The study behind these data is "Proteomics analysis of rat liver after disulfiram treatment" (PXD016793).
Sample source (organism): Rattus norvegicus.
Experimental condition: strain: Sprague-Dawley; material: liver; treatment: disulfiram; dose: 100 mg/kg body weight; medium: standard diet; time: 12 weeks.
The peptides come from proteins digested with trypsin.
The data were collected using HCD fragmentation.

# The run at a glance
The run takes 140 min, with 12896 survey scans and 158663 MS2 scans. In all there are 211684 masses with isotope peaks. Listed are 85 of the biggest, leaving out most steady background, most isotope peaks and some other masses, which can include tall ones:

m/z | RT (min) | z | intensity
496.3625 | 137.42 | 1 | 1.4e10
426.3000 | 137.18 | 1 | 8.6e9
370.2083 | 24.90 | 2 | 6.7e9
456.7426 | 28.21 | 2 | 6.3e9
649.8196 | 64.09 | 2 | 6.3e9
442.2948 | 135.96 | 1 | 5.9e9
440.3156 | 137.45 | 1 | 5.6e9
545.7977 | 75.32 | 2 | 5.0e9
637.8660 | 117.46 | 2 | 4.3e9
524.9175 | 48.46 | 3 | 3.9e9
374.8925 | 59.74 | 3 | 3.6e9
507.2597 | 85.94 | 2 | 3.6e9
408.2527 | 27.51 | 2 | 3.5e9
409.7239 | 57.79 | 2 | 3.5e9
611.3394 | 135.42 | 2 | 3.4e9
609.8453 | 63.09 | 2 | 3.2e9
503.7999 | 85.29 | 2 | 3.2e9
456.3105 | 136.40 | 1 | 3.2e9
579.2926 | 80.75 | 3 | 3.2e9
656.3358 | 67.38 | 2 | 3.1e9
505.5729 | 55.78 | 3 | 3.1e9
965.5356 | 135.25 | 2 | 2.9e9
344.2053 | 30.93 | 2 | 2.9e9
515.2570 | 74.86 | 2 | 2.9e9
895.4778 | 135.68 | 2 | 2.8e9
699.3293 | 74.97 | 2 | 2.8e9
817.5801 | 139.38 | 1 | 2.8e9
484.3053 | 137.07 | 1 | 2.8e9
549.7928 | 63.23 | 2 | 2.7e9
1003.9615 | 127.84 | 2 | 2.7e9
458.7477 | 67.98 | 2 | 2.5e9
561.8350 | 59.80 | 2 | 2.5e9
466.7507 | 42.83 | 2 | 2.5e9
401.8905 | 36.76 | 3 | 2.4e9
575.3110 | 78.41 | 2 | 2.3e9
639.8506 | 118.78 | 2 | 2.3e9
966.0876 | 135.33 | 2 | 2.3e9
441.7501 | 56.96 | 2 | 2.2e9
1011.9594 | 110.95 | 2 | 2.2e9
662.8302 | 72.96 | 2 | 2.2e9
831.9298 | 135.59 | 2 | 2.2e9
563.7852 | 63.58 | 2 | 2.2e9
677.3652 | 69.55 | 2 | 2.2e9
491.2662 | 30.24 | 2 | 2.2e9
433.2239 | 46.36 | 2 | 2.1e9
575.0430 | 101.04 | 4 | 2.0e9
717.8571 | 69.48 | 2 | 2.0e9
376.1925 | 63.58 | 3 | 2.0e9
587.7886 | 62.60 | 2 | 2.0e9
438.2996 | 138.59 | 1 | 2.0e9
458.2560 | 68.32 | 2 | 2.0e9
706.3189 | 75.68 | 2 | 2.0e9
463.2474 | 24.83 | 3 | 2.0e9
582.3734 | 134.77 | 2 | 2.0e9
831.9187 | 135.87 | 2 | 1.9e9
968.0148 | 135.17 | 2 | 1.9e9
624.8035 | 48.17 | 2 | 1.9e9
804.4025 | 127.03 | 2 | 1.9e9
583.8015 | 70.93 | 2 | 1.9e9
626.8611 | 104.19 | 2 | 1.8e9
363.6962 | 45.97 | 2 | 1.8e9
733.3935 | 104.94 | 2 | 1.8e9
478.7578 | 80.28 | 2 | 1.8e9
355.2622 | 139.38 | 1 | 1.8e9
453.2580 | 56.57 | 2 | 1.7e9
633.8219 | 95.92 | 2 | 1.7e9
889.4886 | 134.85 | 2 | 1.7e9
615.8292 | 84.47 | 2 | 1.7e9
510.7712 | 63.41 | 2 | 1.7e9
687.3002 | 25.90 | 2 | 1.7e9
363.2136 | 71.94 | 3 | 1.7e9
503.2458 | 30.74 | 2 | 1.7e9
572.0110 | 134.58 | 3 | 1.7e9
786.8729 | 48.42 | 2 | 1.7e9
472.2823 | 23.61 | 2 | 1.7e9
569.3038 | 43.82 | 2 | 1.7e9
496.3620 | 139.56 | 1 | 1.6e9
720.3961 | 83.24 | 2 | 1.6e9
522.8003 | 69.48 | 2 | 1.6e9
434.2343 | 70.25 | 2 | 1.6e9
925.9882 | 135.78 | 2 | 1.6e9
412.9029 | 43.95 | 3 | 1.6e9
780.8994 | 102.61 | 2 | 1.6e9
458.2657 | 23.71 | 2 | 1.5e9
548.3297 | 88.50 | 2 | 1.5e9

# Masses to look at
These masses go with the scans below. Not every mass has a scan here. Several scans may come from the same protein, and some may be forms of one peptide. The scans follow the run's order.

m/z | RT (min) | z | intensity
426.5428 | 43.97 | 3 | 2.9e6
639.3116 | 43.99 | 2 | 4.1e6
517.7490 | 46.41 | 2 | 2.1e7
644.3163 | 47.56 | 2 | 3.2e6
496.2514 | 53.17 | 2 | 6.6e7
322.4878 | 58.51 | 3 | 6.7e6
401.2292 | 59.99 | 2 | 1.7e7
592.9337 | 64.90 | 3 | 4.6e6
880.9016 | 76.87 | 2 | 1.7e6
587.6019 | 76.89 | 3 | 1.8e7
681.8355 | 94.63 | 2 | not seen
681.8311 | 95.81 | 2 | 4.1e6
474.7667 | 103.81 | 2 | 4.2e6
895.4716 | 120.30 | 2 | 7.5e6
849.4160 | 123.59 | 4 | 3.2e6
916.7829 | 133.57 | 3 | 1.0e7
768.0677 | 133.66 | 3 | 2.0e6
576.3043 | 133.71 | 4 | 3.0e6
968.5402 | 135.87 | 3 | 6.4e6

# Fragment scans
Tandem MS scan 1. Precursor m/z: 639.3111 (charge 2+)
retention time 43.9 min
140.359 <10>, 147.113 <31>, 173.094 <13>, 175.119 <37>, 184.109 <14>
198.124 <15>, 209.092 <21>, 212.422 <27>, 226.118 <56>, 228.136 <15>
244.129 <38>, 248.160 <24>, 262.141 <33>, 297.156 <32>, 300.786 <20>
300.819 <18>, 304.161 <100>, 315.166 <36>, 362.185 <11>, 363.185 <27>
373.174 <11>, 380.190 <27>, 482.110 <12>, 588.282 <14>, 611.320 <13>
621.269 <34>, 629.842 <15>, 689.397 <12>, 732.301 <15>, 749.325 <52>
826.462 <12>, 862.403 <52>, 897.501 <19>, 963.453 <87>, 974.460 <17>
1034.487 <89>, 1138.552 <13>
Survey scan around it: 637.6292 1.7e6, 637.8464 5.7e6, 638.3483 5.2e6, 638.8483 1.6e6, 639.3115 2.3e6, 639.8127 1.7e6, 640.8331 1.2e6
Fragment matches: 175.119 [y1 +R]; 304.161 [y2 +E]; 621.269 [y5 +AMD]; 749.325 [y6 +Q]; 862.403 [y7 +L]; 963.453 [y8 +T]; 1034.487 [y9 +A]; 244.129 [b2 +DK]; 315.166 [b3 +A]; 974.460 [b9]; 732.301 [y6-NH3]; 226.118 [b2-H2O]; 297.156 [b3-H2O]; 173.094 [AT internal]
Candidate sequences:
* DKATLQAMDER (near certain)

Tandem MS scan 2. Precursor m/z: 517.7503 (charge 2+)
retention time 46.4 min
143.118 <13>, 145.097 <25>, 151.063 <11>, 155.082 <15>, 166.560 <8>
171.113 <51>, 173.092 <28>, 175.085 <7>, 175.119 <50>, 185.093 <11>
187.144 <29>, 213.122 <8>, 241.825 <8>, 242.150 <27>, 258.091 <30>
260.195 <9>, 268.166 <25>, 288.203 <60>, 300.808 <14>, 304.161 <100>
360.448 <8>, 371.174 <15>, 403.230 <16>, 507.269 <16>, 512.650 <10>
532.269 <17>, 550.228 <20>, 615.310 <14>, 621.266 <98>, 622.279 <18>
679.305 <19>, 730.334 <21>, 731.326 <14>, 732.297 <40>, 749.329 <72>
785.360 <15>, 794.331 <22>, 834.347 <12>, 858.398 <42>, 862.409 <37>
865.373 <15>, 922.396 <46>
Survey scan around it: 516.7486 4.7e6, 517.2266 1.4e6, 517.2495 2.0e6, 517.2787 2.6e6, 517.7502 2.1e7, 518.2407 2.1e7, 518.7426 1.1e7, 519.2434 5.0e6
Against scan 1, this peptide measures about 243.12 Da lighter. Recurring here: that scan's y1, y2, y5, y6 and y7.
Fragment matches: 175.119 [y1 +R]; 304.161 [y2 +E]; 550.228 [y4 +MD]; 621.266 [y5 +A]; 749.329 [y6 +Q]; 862.409 [y7 +L]; 173.092 [b2 +AT]; 732.297 [y6-NH3]; 155.082 [b2-H2O]; 268.166 [b3-H2O]; 145.097 [a2]
Candidate sequences:
* ATLQAMDER (near certain)
Probably co-isolated: LGADM[Oxidation]EDLR, 2+, precursor 518.24. Ions: 171.113 [b2]; 242.150 [b3]; 288.203 [y2]; 403.230 [y3]; 532.269 [y4]; 679.305 [y5]; 794.331 [y6]; 865.373 [y7]; 922.396 [y8]

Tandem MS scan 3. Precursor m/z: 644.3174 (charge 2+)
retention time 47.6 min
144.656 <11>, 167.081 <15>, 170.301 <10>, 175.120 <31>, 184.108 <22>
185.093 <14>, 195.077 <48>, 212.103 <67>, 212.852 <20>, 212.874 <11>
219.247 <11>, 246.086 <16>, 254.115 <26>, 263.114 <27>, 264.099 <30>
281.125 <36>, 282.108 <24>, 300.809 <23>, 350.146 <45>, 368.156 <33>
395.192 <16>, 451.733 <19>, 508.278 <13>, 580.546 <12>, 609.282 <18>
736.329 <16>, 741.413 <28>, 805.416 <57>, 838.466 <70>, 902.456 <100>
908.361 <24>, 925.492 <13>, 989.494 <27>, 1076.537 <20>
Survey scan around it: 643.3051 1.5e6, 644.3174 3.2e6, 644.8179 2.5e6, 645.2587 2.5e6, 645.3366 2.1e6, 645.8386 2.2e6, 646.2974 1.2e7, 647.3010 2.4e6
Fragment matches: 395.192 [y3 +TM[Oxidation]K]; 609.282 [y5 +VD]; 805.416 [y7 +PV]; 902.456 [y8 +P]; 451.733 [y8(2+)]; 989.494 [y9 +S]; 1076.537 [y10 +S]; 212.103 [b2 +NP]; 741.413 [y7-CH4SO]; 838.466 [y8-CH4SO]; 925.492 [y9-CH4SO]; 195.077 [b2-NH3]; 281.125 [b3-H2O]; 282.108 [b3-NH3]; 368.156 [b4-H2O]; 184.108 [a2]; 167.081 [PS-H2O internal]; 185.093 [PS internal]; 508.278 [PPVVD internal]
Candidate sequences:
* NPSSPPVVDTM[Oxidation]K (near certain)

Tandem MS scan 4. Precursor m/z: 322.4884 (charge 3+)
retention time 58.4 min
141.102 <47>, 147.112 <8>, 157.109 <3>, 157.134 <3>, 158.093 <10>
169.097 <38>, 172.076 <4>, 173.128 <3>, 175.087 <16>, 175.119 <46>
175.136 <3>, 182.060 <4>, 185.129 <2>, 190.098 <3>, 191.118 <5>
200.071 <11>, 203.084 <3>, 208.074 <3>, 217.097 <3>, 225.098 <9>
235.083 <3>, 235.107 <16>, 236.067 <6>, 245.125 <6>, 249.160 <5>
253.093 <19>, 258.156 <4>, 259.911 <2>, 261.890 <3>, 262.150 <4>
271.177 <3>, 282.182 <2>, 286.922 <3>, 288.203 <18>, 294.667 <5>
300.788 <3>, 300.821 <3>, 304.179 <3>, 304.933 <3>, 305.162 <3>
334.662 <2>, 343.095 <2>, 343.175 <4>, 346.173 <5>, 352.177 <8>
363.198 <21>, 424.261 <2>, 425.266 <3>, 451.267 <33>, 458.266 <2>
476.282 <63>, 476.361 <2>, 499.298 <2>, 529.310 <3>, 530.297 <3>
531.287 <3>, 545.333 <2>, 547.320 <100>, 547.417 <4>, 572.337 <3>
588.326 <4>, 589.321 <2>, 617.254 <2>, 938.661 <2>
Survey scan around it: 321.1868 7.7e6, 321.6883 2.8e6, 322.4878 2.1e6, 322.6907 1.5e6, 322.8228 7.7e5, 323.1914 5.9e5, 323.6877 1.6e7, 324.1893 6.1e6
Fragment matches: 175.119 [y1 +R]; 288.203 [y2 +I]; 451.267 [y3 +Y]; 588.326 [y4 +H]; 294.667 [y4(2+)]; 352.177 [y5(2+) +D]; 157.109 [y1-H2O]; 158.093 [y1-NH3]; 271.177 [y2-NH3]; 343.175 [y5-H2O(2+)]; 235.107 [a2]
Candidate sequences:
* DFDHYIR (near certain)

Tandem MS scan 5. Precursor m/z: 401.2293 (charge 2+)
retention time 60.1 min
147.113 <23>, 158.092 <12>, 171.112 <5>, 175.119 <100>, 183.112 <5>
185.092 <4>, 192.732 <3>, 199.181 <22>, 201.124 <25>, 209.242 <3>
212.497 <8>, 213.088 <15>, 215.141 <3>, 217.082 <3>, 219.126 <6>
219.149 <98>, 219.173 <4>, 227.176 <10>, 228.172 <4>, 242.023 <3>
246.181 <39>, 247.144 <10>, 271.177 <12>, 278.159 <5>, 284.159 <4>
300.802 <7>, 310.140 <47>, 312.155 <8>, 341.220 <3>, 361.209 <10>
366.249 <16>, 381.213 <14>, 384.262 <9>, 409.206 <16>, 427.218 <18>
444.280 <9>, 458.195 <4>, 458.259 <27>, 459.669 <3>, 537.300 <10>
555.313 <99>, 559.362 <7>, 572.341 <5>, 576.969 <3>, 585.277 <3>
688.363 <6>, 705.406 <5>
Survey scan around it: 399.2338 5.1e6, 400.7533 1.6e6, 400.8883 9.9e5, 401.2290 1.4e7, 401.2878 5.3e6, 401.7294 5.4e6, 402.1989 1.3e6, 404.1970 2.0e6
Fragment matches: 147.113 [y1 +K]; 246.181 [y2 +V]; 361.209 [y3 +D]; 458.259 [y4 +P]; 555.313 [y5 +P]; 278.159 [y5(2+)]; 247.144 [b2 +FV]; 228.172 [y2-H2O]; 537.300 [y5-H2O]; 219.149 [a2]; 185.092 [PD-CO internal]; 213.088 [PD internal]; 310.140 [PPD internal]; 312.155 [PDV internal]; 409.206 [VPPD internal]
Candidate sequences:
* FVPPDVK (near certain)

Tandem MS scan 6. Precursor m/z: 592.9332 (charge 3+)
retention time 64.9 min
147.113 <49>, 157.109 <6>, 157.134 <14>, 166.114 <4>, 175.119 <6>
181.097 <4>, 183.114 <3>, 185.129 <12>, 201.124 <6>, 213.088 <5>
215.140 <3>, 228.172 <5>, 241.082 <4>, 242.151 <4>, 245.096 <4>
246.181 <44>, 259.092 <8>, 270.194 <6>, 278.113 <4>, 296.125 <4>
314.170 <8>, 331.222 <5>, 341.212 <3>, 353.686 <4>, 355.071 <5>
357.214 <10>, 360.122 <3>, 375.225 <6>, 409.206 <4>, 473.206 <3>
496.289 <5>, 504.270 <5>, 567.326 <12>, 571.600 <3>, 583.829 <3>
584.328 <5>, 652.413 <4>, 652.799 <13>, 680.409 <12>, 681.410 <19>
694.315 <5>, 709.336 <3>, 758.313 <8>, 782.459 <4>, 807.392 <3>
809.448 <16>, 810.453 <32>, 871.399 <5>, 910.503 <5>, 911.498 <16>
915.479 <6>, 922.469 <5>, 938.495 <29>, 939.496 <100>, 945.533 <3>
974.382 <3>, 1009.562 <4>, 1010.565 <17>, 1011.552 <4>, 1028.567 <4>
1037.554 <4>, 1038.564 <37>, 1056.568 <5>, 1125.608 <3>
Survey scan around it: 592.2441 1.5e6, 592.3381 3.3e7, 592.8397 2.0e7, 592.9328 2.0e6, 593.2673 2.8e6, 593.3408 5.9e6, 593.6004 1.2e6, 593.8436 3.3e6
Fragment matches: 175.119 [y1 +R]; 331.222 [y2 +R]; 166.114 [y2(2+)]; 353.686 [y5(2+) +PYD]; 652.799 [y11(2+)]; 709.336 [y12(2+) +L]; 245.096 [b2 +M[Oxidation]P]; 360.122 [b3 +D]; 473.206 [b4 +L]; 157.109 [y1-H2O]; 409.206 [y6-H2O(2+)]; 181.097 [b2-CH4SO]; 296.125 [b3-CH4SO]; 571.600 [prec-CH4SO(3+)]
Candidate sequences:
* M[Oxidation]PDLPGAEDEPYDRR (very likely)
Probably co-isolated: RLPEAIEEVK, 2+, precursor 592.34. Ions: 147.113 [y1]; 246.181 [y2]; 270.194 [b2]; 375.225 [y3]; 496.289 [b4]; 504.270 [y4]; 567.326 [b5]; 680.409 [b6]; 809.448 [b7]; 938.495 [b8]

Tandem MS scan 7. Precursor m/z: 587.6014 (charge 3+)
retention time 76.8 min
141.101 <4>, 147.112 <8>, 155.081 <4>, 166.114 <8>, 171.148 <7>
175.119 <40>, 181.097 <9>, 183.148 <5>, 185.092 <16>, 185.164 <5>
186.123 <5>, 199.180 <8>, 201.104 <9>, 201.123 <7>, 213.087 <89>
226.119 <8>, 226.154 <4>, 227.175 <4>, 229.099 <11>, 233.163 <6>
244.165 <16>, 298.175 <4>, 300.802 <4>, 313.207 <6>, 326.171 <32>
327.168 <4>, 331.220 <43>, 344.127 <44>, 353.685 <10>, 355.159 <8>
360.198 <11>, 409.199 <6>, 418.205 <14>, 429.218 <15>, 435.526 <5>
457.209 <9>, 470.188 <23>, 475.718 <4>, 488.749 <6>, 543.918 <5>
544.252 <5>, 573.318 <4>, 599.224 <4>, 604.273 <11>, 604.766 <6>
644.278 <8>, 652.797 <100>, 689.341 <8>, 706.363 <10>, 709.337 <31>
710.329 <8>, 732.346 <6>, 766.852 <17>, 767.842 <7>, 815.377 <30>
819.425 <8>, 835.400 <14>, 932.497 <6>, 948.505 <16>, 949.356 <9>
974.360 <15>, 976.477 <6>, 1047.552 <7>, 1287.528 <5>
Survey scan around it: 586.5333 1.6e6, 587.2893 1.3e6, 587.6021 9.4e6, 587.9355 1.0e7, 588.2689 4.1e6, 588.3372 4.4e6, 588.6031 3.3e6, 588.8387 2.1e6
Compared with scan 6, the neutral mass is about 16.00 Da lighter. Shared peaks include that scan's y1, y2, y2(2+), y5(2+), y11(2+) and y12(2+). Shifted by that mass: that scan's b2 to 229.099, b3 to 344.127, b4 to 457.209.
Fragment matches: 175.119 [y1 +R]; 331.220 [y2 +R]; 166.114 [y2(2+)]; 706.363 [y5 +PYD]; 353.685 [y5(2+)]; 835.400 [y6 +E]; 418.205 [y6(2+)]; 475.718 [y7(2+) +D]; 604.273 [y10(2+) +GAE]; 652.797 [y11(2+) +P]; 709.337 [y12(2+) +L]; 766.852 [y13(2+) +D]; 815.377 [y14(2+) +P]; 543.918 [y14(3+)]; 229.099 [b2 +MP]; 344.127 [b3 +D]; 457.209 [b4 +L]; 313.207 [y2-H2O]; 429.218 [y3-NH3]; 689.341 [y5-NH3]; 409.199 [y6-H2O(2+)]; 644.278 [y11-NH3(2+)]; 201.104 [a2]; 155.081 [PG internal]; 185.092 [PD-CO internal]; 213.087 [PD internal]; 226.119 [PGA internal]; 326.171 [PDL internal]; 355.159 [PGAE internal]; 470.188 [PGAED internal]; 544.252 [y14(3+) iso1]
Candidate sequences:
* MPDLPGAEDEPYDRR (near certain)

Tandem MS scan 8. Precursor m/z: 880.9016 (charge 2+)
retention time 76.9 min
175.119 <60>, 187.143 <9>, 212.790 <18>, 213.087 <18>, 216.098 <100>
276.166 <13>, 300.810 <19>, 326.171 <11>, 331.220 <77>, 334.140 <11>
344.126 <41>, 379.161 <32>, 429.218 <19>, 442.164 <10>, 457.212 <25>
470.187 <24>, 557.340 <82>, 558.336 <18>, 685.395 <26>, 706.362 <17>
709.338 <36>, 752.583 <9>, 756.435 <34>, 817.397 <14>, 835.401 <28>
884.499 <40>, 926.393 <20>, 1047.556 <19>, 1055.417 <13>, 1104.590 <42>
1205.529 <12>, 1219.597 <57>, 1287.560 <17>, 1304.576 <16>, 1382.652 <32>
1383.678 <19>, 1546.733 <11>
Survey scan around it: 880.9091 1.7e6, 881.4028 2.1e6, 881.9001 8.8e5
The same neutral mass as scan 7, in a different charge state and at about the same time. Recurring here: that scan's b3, b4, y1, y2, y5, y6 and y12(2+).
Fragment matches: 175.119 [y1 +R]; 331.220 [y2 +R]; 706.362 [y5 +PYD]; 835.401 [y6 +E]; 1304.576 [y11]; 709.338 [y12(2+) +L]; 344.126 [b3 +MPD]; 457.212 [b4 +L]; 926.393 [b9]; 429.218 [y3-NH3]; 817.397 [y6-H2O]; 1287.560 [y11-NH3]; 326.171 [PDL internal]; 470.187 [PGAED internal]
Candidate sequences:
* MPDLPGAEDEPYDRR (very likely)

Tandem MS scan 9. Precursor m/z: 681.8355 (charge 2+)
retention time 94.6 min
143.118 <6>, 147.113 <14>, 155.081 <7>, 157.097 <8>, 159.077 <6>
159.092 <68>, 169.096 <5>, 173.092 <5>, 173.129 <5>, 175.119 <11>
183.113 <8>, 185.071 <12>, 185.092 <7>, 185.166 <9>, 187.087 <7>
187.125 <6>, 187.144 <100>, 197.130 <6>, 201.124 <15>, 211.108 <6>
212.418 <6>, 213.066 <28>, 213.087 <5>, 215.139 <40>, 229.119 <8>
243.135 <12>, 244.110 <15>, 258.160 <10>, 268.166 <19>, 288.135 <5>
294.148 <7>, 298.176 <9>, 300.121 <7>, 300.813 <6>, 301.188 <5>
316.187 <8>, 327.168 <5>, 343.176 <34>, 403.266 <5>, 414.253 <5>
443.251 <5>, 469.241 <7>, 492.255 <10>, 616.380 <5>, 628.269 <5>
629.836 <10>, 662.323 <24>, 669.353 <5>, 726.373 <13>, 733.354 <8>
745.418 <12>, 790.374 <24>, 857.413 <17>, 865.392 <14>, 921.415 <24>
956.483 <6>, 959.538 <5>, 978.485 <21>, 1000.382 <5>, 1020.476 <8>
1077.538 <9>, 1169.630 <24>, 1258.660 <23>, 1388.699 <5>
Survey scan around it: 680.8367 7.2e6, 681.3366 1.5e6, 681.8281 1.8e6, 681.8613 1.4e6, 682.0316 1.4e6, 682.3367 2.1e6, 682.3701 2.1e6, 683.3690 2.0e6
Fragment matches: 147.113 [y1 +K]; 294.148 [y2 +M[Oxidation]]; 733.354 [y6]; 790.374 [y7 +G]; 921.415 [y8 +M]; 1020.476 [y9 +V]; 157.097 [b2 +VG]; 343.176 [b3 +W]; 669.353 [y6-CH4SO]; 726.373 [y7-CH4SO]; 857.413 [y8-CH4SO]; 956.483 [y9-CH4SO]; 288.135 [VMG internal]; 159.092 [immonium W]
Candidate sequences:
* VGWVMGPDNIM[Oxidation]K (very likely)

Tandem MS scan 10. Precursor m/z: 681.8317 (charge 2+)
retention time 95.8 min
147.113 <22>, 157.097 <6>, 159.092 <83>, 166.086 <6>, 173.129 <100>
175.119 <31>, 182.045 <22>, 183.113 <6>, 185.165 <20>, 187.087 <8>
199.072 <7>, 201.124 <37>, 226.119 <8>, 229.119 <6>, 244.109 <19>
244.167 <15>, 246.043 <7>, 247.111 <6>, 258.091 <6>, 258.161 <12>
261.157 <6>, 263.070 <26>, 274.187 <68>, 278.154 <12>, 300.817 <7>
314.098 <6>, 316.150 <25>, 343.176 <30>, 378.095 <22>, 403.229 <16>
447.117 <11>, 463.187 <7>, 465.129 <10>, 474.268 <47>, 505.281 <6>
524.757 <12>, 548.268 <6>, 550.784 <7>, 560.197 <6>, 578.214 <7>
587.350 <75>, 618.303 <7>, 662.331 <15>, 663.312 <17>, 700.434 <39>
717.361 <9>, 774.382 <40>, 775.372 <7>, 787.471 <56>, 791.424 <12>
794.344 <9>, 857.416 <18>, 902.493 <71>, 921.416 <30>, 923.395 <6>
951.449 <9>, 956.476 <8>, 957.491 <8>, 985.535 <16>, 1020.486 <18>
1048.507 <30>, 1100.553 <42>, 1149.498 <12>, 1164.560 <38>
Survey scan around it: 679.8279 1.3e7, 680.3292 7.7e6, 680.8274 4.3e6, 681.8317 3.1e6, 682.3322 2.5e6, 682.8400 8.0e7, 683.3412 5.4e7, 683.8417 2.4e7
Same precursor as scan 9. A modification may sit on another residue here, which would move the fragments between the two sites. Shared peaks include scan 9's b2, b3, y1, y8 and y9.
Fragment matches: 147.113 [y1 +K]; 278.154 [y2 +M]; 505.281 [y4 +NI]; 717.361 [y6 +PD]; 774.382 [y7 +G]; 921.416 [y8 +M[Oxidation]]; 1020.486 [y9 +V]; 157.097 [b2 +VG]; 343.176 [b3 +W]; 857.416 [y8-CH4SO]; 159.092 [immonium W]
Candidate sequences:
* VGWVM[Oxidation]GPDNIMK (near certain)

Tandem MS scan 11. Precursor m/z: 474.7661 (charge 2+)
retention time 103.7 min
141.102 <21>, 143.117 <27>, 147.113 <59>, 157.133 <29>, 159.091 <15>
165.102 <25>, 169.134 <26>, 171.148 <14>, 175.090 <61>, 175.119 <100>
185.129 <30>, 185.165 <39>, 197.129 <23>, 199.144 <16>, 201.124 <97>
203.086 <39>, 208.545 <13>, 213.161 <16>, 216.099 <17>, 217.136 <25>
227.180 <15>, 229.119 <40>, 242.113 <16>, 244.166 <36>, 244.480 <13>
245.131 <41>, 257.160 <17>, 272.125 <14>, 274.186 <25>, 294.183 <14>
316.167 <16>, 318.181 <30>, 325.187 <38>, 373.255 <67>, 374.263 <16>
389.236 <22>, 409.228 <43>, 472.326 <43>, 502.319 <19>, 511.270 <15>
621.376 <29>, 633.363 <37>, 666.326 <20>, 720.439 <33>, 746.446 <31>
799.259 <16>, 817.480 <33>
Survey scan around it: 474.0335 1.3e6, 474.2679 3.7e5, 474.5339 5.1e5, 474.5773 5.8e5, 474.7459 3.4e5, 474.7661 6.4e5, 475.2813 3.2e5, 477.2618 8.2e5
Fragment matches: 147.113 [y1 +K]; 389.236 [y3 +LE]; 502.319 [y4 +L]; 633.363 [y5 +M]; 746.446 [y6 +I]; 817.480 [y7 +A]; 203.086 [b2 +MA]; 316.167 [b3 +I]; 175.090 [a2]
Candidate sequences:
* MAIMLLEK (near certain)

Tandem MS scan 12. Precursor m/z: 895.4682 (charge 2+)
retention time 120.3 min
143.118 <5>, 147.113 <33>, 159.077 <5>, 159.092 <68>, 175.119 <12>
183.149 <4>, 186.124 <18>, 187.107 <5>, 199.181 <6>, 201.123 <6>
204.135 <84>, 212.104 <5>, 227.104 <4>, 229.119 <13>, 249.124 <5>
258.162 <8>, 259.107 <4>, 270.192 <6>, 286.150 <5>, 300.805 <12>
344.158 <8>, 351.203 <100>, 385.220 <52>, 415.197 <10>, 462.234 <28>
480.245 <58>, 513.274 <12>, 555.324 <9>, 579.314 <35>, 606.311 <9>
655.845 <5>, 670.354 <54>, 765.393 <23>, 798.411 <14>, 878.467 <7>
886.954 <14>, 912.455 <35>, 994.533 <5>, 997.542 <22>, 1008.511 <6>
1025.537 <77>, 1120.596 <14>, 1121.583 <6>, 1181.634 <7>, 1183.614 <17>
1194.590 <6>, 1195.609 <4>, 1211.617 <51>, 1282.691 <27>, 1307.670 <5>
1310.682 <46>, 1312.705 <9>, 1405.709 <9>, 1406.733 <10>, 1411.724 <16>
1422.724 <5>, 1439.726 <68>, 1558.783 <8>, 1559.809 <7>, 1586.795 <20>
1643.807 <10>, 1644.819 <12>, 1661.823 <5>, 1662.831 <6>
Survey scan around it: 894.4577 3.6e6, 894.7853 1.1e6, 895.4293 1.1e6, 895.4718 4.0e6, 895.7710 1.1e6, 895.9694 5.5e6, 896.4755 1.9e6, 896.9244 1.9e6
Fragment matches: 147.113 [y1 +K]; 204.135 [y2 +G]; 351.203 [y3 +F]; 480.245 [y4 +E]; 579.314 [y5 +V]; 765.393 [y6 +W]; 1405.709 [y12]; 270.192 [b2 +RL]; 385.220 [b3 +D]; 555.324 [b5 +GI]; 670.354 [b6 +D]; 798.411 [b7 +Q]; 912.455 [b8 +N]; 1025.537 [b9 +L]; 513.274 [b9(2+)]; 1211.617 [b10 +W]; 606.311 [b10(2+)]; 1310.682 [b11 +V]; 655.845 [b11(2+)]; 1439.726 [b12 +E]; 1586.795 [b13 +F]; 1643.807 [b14 +G]; 186.124 [y2-H2O]; 187.107 [y2-NH3]; 462.234 [y4-H2O]; 1008.511 [b9-NH3]; 1194.590 [b10-NH3]; 997.542 [a9]; 1183.614 [a10]; 1282.691 [a11]; 1411.724 [a12]; 886.954 [prec-NH3(2+)]; 201.123 [LD-CO internal]; 229.119 [LD internal]; 415.197 [WVE internal]; 159.092 [immonium W]; 1644.819 [b14 iso1]
Candidate sequences:
* RLDGIDQNLWVEFGK (near certain)

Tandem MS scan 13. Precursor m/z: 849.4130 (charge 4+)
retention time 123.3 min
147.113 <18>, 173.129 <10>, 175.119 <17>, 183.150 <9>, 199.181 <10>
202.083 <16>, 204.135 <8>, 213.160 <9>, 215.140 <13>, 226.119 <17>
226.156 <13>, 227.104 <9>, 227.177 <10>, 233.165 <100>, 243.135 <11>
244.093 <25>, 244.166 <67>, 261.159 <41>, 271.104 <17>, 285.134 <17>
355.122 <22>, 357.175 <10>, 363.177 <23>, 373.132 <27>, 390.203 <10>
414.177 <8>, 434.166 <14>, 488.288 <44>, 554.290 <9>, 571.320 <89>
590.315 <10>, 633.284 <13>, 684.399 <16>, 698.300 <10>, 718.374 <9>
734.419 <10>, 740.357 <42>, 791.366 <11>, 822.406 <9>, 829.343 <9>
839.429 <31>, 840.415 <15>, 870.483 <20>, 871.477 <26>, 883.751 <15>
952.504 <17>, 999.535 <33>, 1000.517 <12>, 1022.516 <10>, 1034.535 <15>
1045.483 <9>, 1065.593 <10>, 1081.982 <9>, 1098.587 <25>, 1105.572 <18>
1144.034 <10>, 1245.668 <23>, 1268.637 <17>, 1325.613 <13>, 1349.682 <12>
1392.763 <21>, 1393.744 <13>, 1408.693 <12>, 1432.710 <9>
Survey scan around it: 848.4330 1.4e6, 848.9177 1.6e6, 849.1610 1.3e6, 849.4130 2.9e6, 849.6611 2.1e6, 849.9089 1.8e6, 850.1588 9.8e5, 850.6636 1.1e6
Fragment matches: 147.113 [y1 +K]; 244.166 [y2 +P]; 488.288 [y4 +PF]; 734.419 [y6 +FV]; 871.477 [y7 +H]; 1034.535 [y8 +Y]; 1105.572 [y9 +A]; 1268.637 [y10 +Y]; 1144.034 [y19(2+)]; 883.751 [y22(3+) +PQH]; 1045.483 [y26(3+)]; 261.159 [b2 +FL]; 390.203 [b3 +E]; 633.284 [b5 +DQ]; 226.156 [y2-H2O]; 233.165 [a2]; 355.122 [EDQ-H2O internal]; 357.175 [DQI internal]; 363.177 [PQH internal]; 373.132 [EDQ internal]
Candidate sequences:
* FLEDQIPQHPETTPSENYYAYHFVPFPK (very likely)
Probably co-isolated: NSSYFVEWIPNNVK, 2+, precursor 848.92. Ions: 202.083 [b2]; 571.320 [y5]; 684.399 [y6]; 870.483 [y7]; 1098.587 [y9]

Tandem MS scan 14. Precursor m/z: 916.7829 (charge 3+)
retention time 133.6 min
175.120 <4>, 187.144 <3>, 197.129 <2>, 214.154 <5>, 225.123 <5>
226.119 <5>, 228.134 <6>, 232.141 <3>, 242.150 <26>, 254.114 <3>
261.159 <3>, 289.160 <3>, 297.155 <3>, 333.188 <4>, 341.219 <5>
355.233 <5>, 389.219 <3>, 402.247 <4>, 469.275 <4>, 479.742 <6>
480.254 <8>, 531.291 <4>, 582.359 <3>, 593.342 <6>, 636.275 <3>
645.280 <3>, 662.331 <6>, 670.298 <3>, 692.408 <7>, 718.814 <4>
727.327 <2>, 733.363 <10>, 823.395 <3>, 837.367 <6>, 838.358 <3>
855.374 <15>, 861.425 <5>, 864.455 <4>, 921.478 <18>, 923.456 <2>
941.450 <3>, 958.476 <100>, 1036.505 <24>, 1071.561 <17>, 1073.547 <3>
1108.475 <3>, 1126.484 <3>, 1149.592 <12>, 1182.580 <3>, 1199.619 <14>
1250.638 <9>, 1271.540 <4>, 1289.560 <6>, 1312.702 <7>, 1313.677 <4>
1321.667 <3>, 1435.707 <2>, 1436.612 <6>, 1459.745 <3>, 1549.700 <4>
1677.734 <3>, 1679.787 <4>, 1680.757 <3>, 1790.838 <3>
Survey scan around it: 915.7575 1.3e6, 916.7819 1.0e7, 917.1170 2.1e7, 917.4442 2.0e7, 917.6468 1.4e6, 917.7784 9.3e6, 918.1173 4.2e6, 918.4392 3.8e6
Fragment matches: 175.120 [y1 +R]; 289.160 [y2 +N]; 402.247 [y3 +L]; 531.291 [y4 +E]; 662.331 [y5 +M]; 733.363 [y6 +A]; 861.425 [y7 +Q]; 958.476 [y8 +P]; 479.742 [y8(2+)]; 1071.561 [y9 +L]; 1199.619 [y10 +Q]; 1312.702 [y11 +L]; 1459.745 [y12 +F]; 670.298 [b5]; 727.327 [b6 +G]; 855.374 [b7 +Q]; 1126.484 [b10 +PSS]; 1289.560 [b11 +Y]; 645.280 [b11(2+)]; 1436.612 [b12 +F]; 718.814 [b12(2+)]; 1549.700 [b13 +L]; 1677.734 [b14 +Q]; 1790.838 [b15 +L]; 941.450 [y8-NH3]; 1182.580 [y10-NH3]; 837.367 [b7-H2O]; 838.358 [b7-NH3]; 1108.475 [b10-H2O]; 1271.540 [b11-H2O]; 636.275 [b11-H2O(2+)]; 226.119 [QP internal]; 228.134 [LN internal]; 261.159 [FL internal]; 297.155 [PQA internal]; 389.219 [FLQ internal]
Candidate sequences:
* EQQHFGQPSSYFLQLPQAMELNR (near certain)
Probably co-isolated: LQLNIVEMKDENATLDGGDVLFTGR, 3+, precursor 916.80. Ions: 232.141 [y2]; 242.150 [b2]; 333.188 [y3]; 355.233 [b3]; 469.275 [b4]; 480.254 [y4]; 582.359 [b5]; 593.342 [y5]; 692.408 [y6]; 864.455 [y8]; 921.478 [y9]; 1036.505 [y10]; 1149.592 [y11]; 1250.638 [y12]; 1313.677 [b11]; 1321.667 [y13]; 1435.707 [y14]; 1679.787 [y16]

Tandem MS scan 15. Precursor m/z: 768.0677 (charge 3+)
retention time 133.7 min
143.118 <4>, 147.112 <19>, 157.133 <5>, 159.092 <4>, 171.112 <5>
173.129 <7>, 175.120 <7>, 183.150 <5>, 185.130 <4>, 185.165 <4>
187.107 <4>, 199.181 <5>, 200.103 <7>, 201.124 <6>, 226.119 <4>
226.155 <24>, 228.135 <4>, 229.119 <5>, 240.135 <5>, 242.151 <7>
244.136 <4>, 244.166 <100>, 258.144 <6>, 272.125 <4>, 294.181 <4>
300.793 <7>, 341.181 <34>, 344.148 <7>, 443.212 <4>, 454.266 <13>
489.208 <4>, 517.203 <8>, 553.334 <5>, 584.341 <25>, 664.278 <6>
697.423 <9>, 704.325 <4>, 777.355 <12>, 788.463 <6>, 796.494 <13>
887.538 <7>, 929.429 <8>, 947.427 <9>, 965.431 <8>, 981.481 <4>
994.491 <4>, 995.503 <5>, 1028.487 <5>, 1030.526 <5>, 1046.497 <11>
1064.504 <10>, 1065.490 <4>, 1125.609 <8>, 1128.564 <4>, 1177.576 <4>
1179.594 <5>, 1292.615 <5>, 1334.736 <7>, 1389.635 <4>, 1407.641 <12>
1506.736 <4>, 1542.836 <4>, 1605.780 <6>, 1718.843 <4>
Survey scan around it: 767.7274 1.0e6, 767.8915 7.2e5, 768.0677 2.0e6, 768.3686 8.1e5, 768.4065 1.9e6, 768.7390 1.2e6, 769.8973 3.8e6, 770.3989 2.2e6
Fragment matches: 147.112 [y1 +K]; 244.166 [y2 +P]; 584.341 [y5 +PKD]; 697.423 [y6 +L]; 796.494 [y7 +V]; 1125.609 [y10 +DDV]; 517.203 [b4]; 664.278 [b5 +F]; 777.355 [b6 +L]; 965.431 [b8 +ST]; 1064.504 [b9 +V]; 1177.576 [b10 +I]; 1292.615 [b11 +D]; 1407.641 [b12 +D]; 704.325 [b12(2+)]; 1605.780 [b14 +VV]; 1718.843 [b15 +L]; 226.155 [y2-H2O]; 341.181 [y3-H2O]; 947.427 [b8-H2O]; 1046.497 [b9-H2O]; 1389.635 [b12-H2O]; 489.208 [a4]; 173.129 [LS-CO internal]; 201.124 [LS internal]; 229.119 [ID internal]; 344.148 [IDD internal]; 443.212 [VIDD internal]; 454.266 [LPKD internal]
Candidate sequences:
* ESYHFLSTVIDDVVLPKDPK (near certain)

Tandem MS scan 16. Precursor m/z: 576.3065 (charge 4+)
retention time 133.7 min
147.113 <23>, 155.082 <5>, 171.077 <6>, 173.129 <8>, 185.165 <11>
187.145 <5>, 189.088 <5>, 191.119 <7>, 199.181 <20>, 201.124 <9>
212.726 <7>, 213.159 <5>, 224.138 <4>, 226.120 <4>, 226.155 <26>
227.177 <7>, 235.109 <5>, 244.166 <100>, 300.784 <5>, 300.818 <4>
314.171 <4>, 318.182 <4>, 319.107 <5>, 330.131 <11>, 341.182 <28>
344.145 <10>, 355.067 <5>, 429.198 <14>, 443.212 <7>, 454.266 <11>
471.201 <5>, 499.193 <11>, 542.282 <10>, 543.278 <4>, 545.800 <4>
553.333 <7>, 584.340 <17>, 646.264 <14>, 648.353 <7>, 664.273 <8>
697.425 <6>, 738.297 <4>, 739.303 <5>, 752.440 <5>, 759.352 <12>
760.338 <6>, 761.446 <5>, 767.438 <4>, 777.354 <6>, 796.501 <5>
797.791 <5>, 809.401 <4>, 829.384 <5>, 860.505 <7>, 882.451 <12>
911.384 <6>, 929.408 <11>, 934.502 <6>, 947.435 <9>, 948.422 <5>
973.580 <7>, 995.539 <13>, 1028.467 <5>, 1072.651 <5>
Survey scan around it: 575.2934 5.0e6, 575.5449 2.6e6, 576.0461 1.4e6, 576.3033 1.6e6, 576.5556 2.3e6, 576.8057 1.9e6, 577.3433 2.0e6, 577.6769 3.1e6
The same neutral mass as scan 15, at another charge and at about the same time. The peaks in common include scan 15's b5, b6, y1, y2, y5 and y6.
Fragment matches: 147.113 [y1 +K]; 244.166 [y2 +P]; 584.340 [y5 +PKD]; 697.425 [y6 +L]; 664.273 [b5]; 777.354 [b6 +L]; 226.155 [y2-H2O]; 341.182 [y3-H2O]; 499.193 [b4-H2O]; 646.264 [b5-H2O]; 759.352 [b6-H2O]; 947.435 [b8-H2O]; 189.088 [a2]; 314.171 [DVV internal]; 330.131 [DDV internal]; 344.145 [IDD internal]; 429.198 [DDVV internal]; 443.212 [VIDD internal]; 454.266 [LPKD internal]
Candidate sequences:
* ESYHFLSTVIDDVVLPKDPK (very likely)

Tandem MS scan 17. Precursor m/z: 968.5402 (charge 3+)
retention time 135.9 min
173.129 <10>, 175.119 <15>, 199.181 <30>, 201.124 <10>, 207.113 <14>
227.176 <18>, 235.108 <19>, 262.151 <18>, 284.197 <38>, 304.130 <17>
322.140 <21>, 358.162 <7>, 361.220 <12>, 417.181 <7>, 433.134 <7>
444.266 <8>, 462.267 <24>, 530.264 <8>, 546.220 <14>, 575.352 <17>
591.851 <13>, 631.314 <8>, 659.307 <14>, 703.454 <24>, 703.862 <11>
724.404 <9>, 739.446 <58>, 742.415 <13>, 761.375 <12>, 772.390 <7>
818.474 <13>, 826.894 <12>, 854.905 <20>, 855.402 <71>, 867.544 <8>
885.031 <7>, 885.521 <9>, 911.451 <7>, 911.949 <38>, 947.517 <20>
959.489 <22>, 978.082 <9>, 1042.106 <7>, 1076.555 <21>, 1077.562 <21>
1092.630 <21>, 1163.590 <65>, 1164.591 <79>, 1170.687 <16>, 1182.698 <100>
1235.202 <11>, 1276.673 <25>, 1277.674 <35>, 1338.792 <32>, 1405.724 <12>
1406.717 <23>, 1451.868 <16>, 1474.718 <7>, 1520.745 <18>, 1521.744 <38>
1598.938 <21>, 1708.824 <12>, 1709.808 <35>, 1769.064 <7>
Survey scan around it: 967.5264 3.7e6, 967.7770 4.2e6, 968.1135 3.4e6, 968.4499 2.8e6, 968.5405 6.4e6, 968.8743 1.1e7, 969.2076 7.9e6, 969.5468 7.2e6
Fragment matches: 175.119 [y1 +R]; 739.446 [y7]; 867.544 [y8 +K]; 1182.698 [y11 +PFA]; 591.851 [y11(2+)]; 1338.792 [y13 +GV]; 1451.868 [y14 +L]; 1598.938 [y15 +F]; 1769.064 [y17 +AV]; 885.031 [y17(2+)]; 978.082 [y19(2+) +SV]; 1042.106 [y20(2+) +Q]; 1092.630 [y21(2+) +T]; 1170.687 [y23(2+) +GV]; 1235.202 [y24(2+) +E]; 235.108 [b2 +YA]; 322.140 [b3 +S]; 361.220 [y7-H2O(2+)]; 304.130 [b3-H2O]; 207.113 [a2]
Candidate sequences:
* YASLEGVTQSVAVFLGVPFAKPPLGSLR (near certain)

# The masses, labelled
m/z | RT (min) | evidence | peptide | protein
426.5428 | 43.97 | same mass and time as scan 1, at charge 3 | DKATLQAMDER | Kyat1
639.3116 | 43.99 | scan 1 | DKATLQAMDER | Kyat1
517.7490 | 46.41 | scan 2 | ATLQAMDER | Kyat1
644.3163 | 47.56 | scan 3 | NPSSPPVVDTM[Oxidation]K | Liver carboxylesterase B-1 (Q63010)
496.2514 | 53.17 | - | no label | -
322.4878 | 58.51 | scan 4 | DFDHYIR | Kyat1
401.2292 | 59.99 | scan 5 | FVPPDVK | Liver carboxylesterase B-1 (Q63010)
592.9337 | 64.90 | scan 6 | M[Oxidation]PDLPGAEDEPYDRR | Kyat1
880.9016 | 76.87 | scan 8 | MPDLPGAEDEPYDRR | Kyat1
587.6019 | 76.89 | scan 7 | MPDLPGAEDEPYDRR | Kyat1
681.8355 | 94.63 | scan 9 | VGWVMGPDNIM[Oxidation]K | Kyat1
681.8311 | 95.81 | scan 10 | VGWVM[Oxidation]GPDNIMK | Kyat1
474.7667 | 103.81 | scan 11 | MAIMLLEK | Liver carboxylesterase B-1 (Q63010)
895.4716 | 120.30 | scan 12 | RLDGIDQNLWVEFGK | Kyat1
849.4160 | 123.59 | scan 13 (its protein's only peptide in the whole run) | FLEDQIPQHPETTPSENYYAYHFVPFPK | Adprm (rests on one peptide)
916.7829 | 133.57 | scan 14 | EQQHFGQPSSYFLQLPQAMELNR | Kyat1
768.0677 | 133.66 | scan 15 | ESYHFLSTVIDDVVLPKDPK | Liver carboxylesterase B-1 (Q63010)
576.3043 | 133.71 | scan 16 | ESYHFLSTVIDDVVLPKDPK | Liver carboxylesterase B-1 (Q63010)
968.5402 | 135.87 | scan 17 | YASLEGVTQSVAVFLGVPFAKPPLGSLR | Liver carboxylesterase B-1 (Q63010)

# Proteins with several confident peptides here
- Scans 1, 2, 4, 6, 7, 8, 9, 10, 12 and 14: 7 peptides of Kynurenine--oxoglutarate transaminase 1 (Kyat1, Q08415). These scans cover residues 9-23, 256-267, 295-317, 351-365, 392-398 and 404-414 of its 423 residues.
- Scans 3, 5, 11, 15, 16 and 17: 5 peptides of Liver carboxylesterase B-1 (Q63010). These scans cover residues 19-30, 37-64, 313-332, 364-370 and 375-382 of its 561 residues.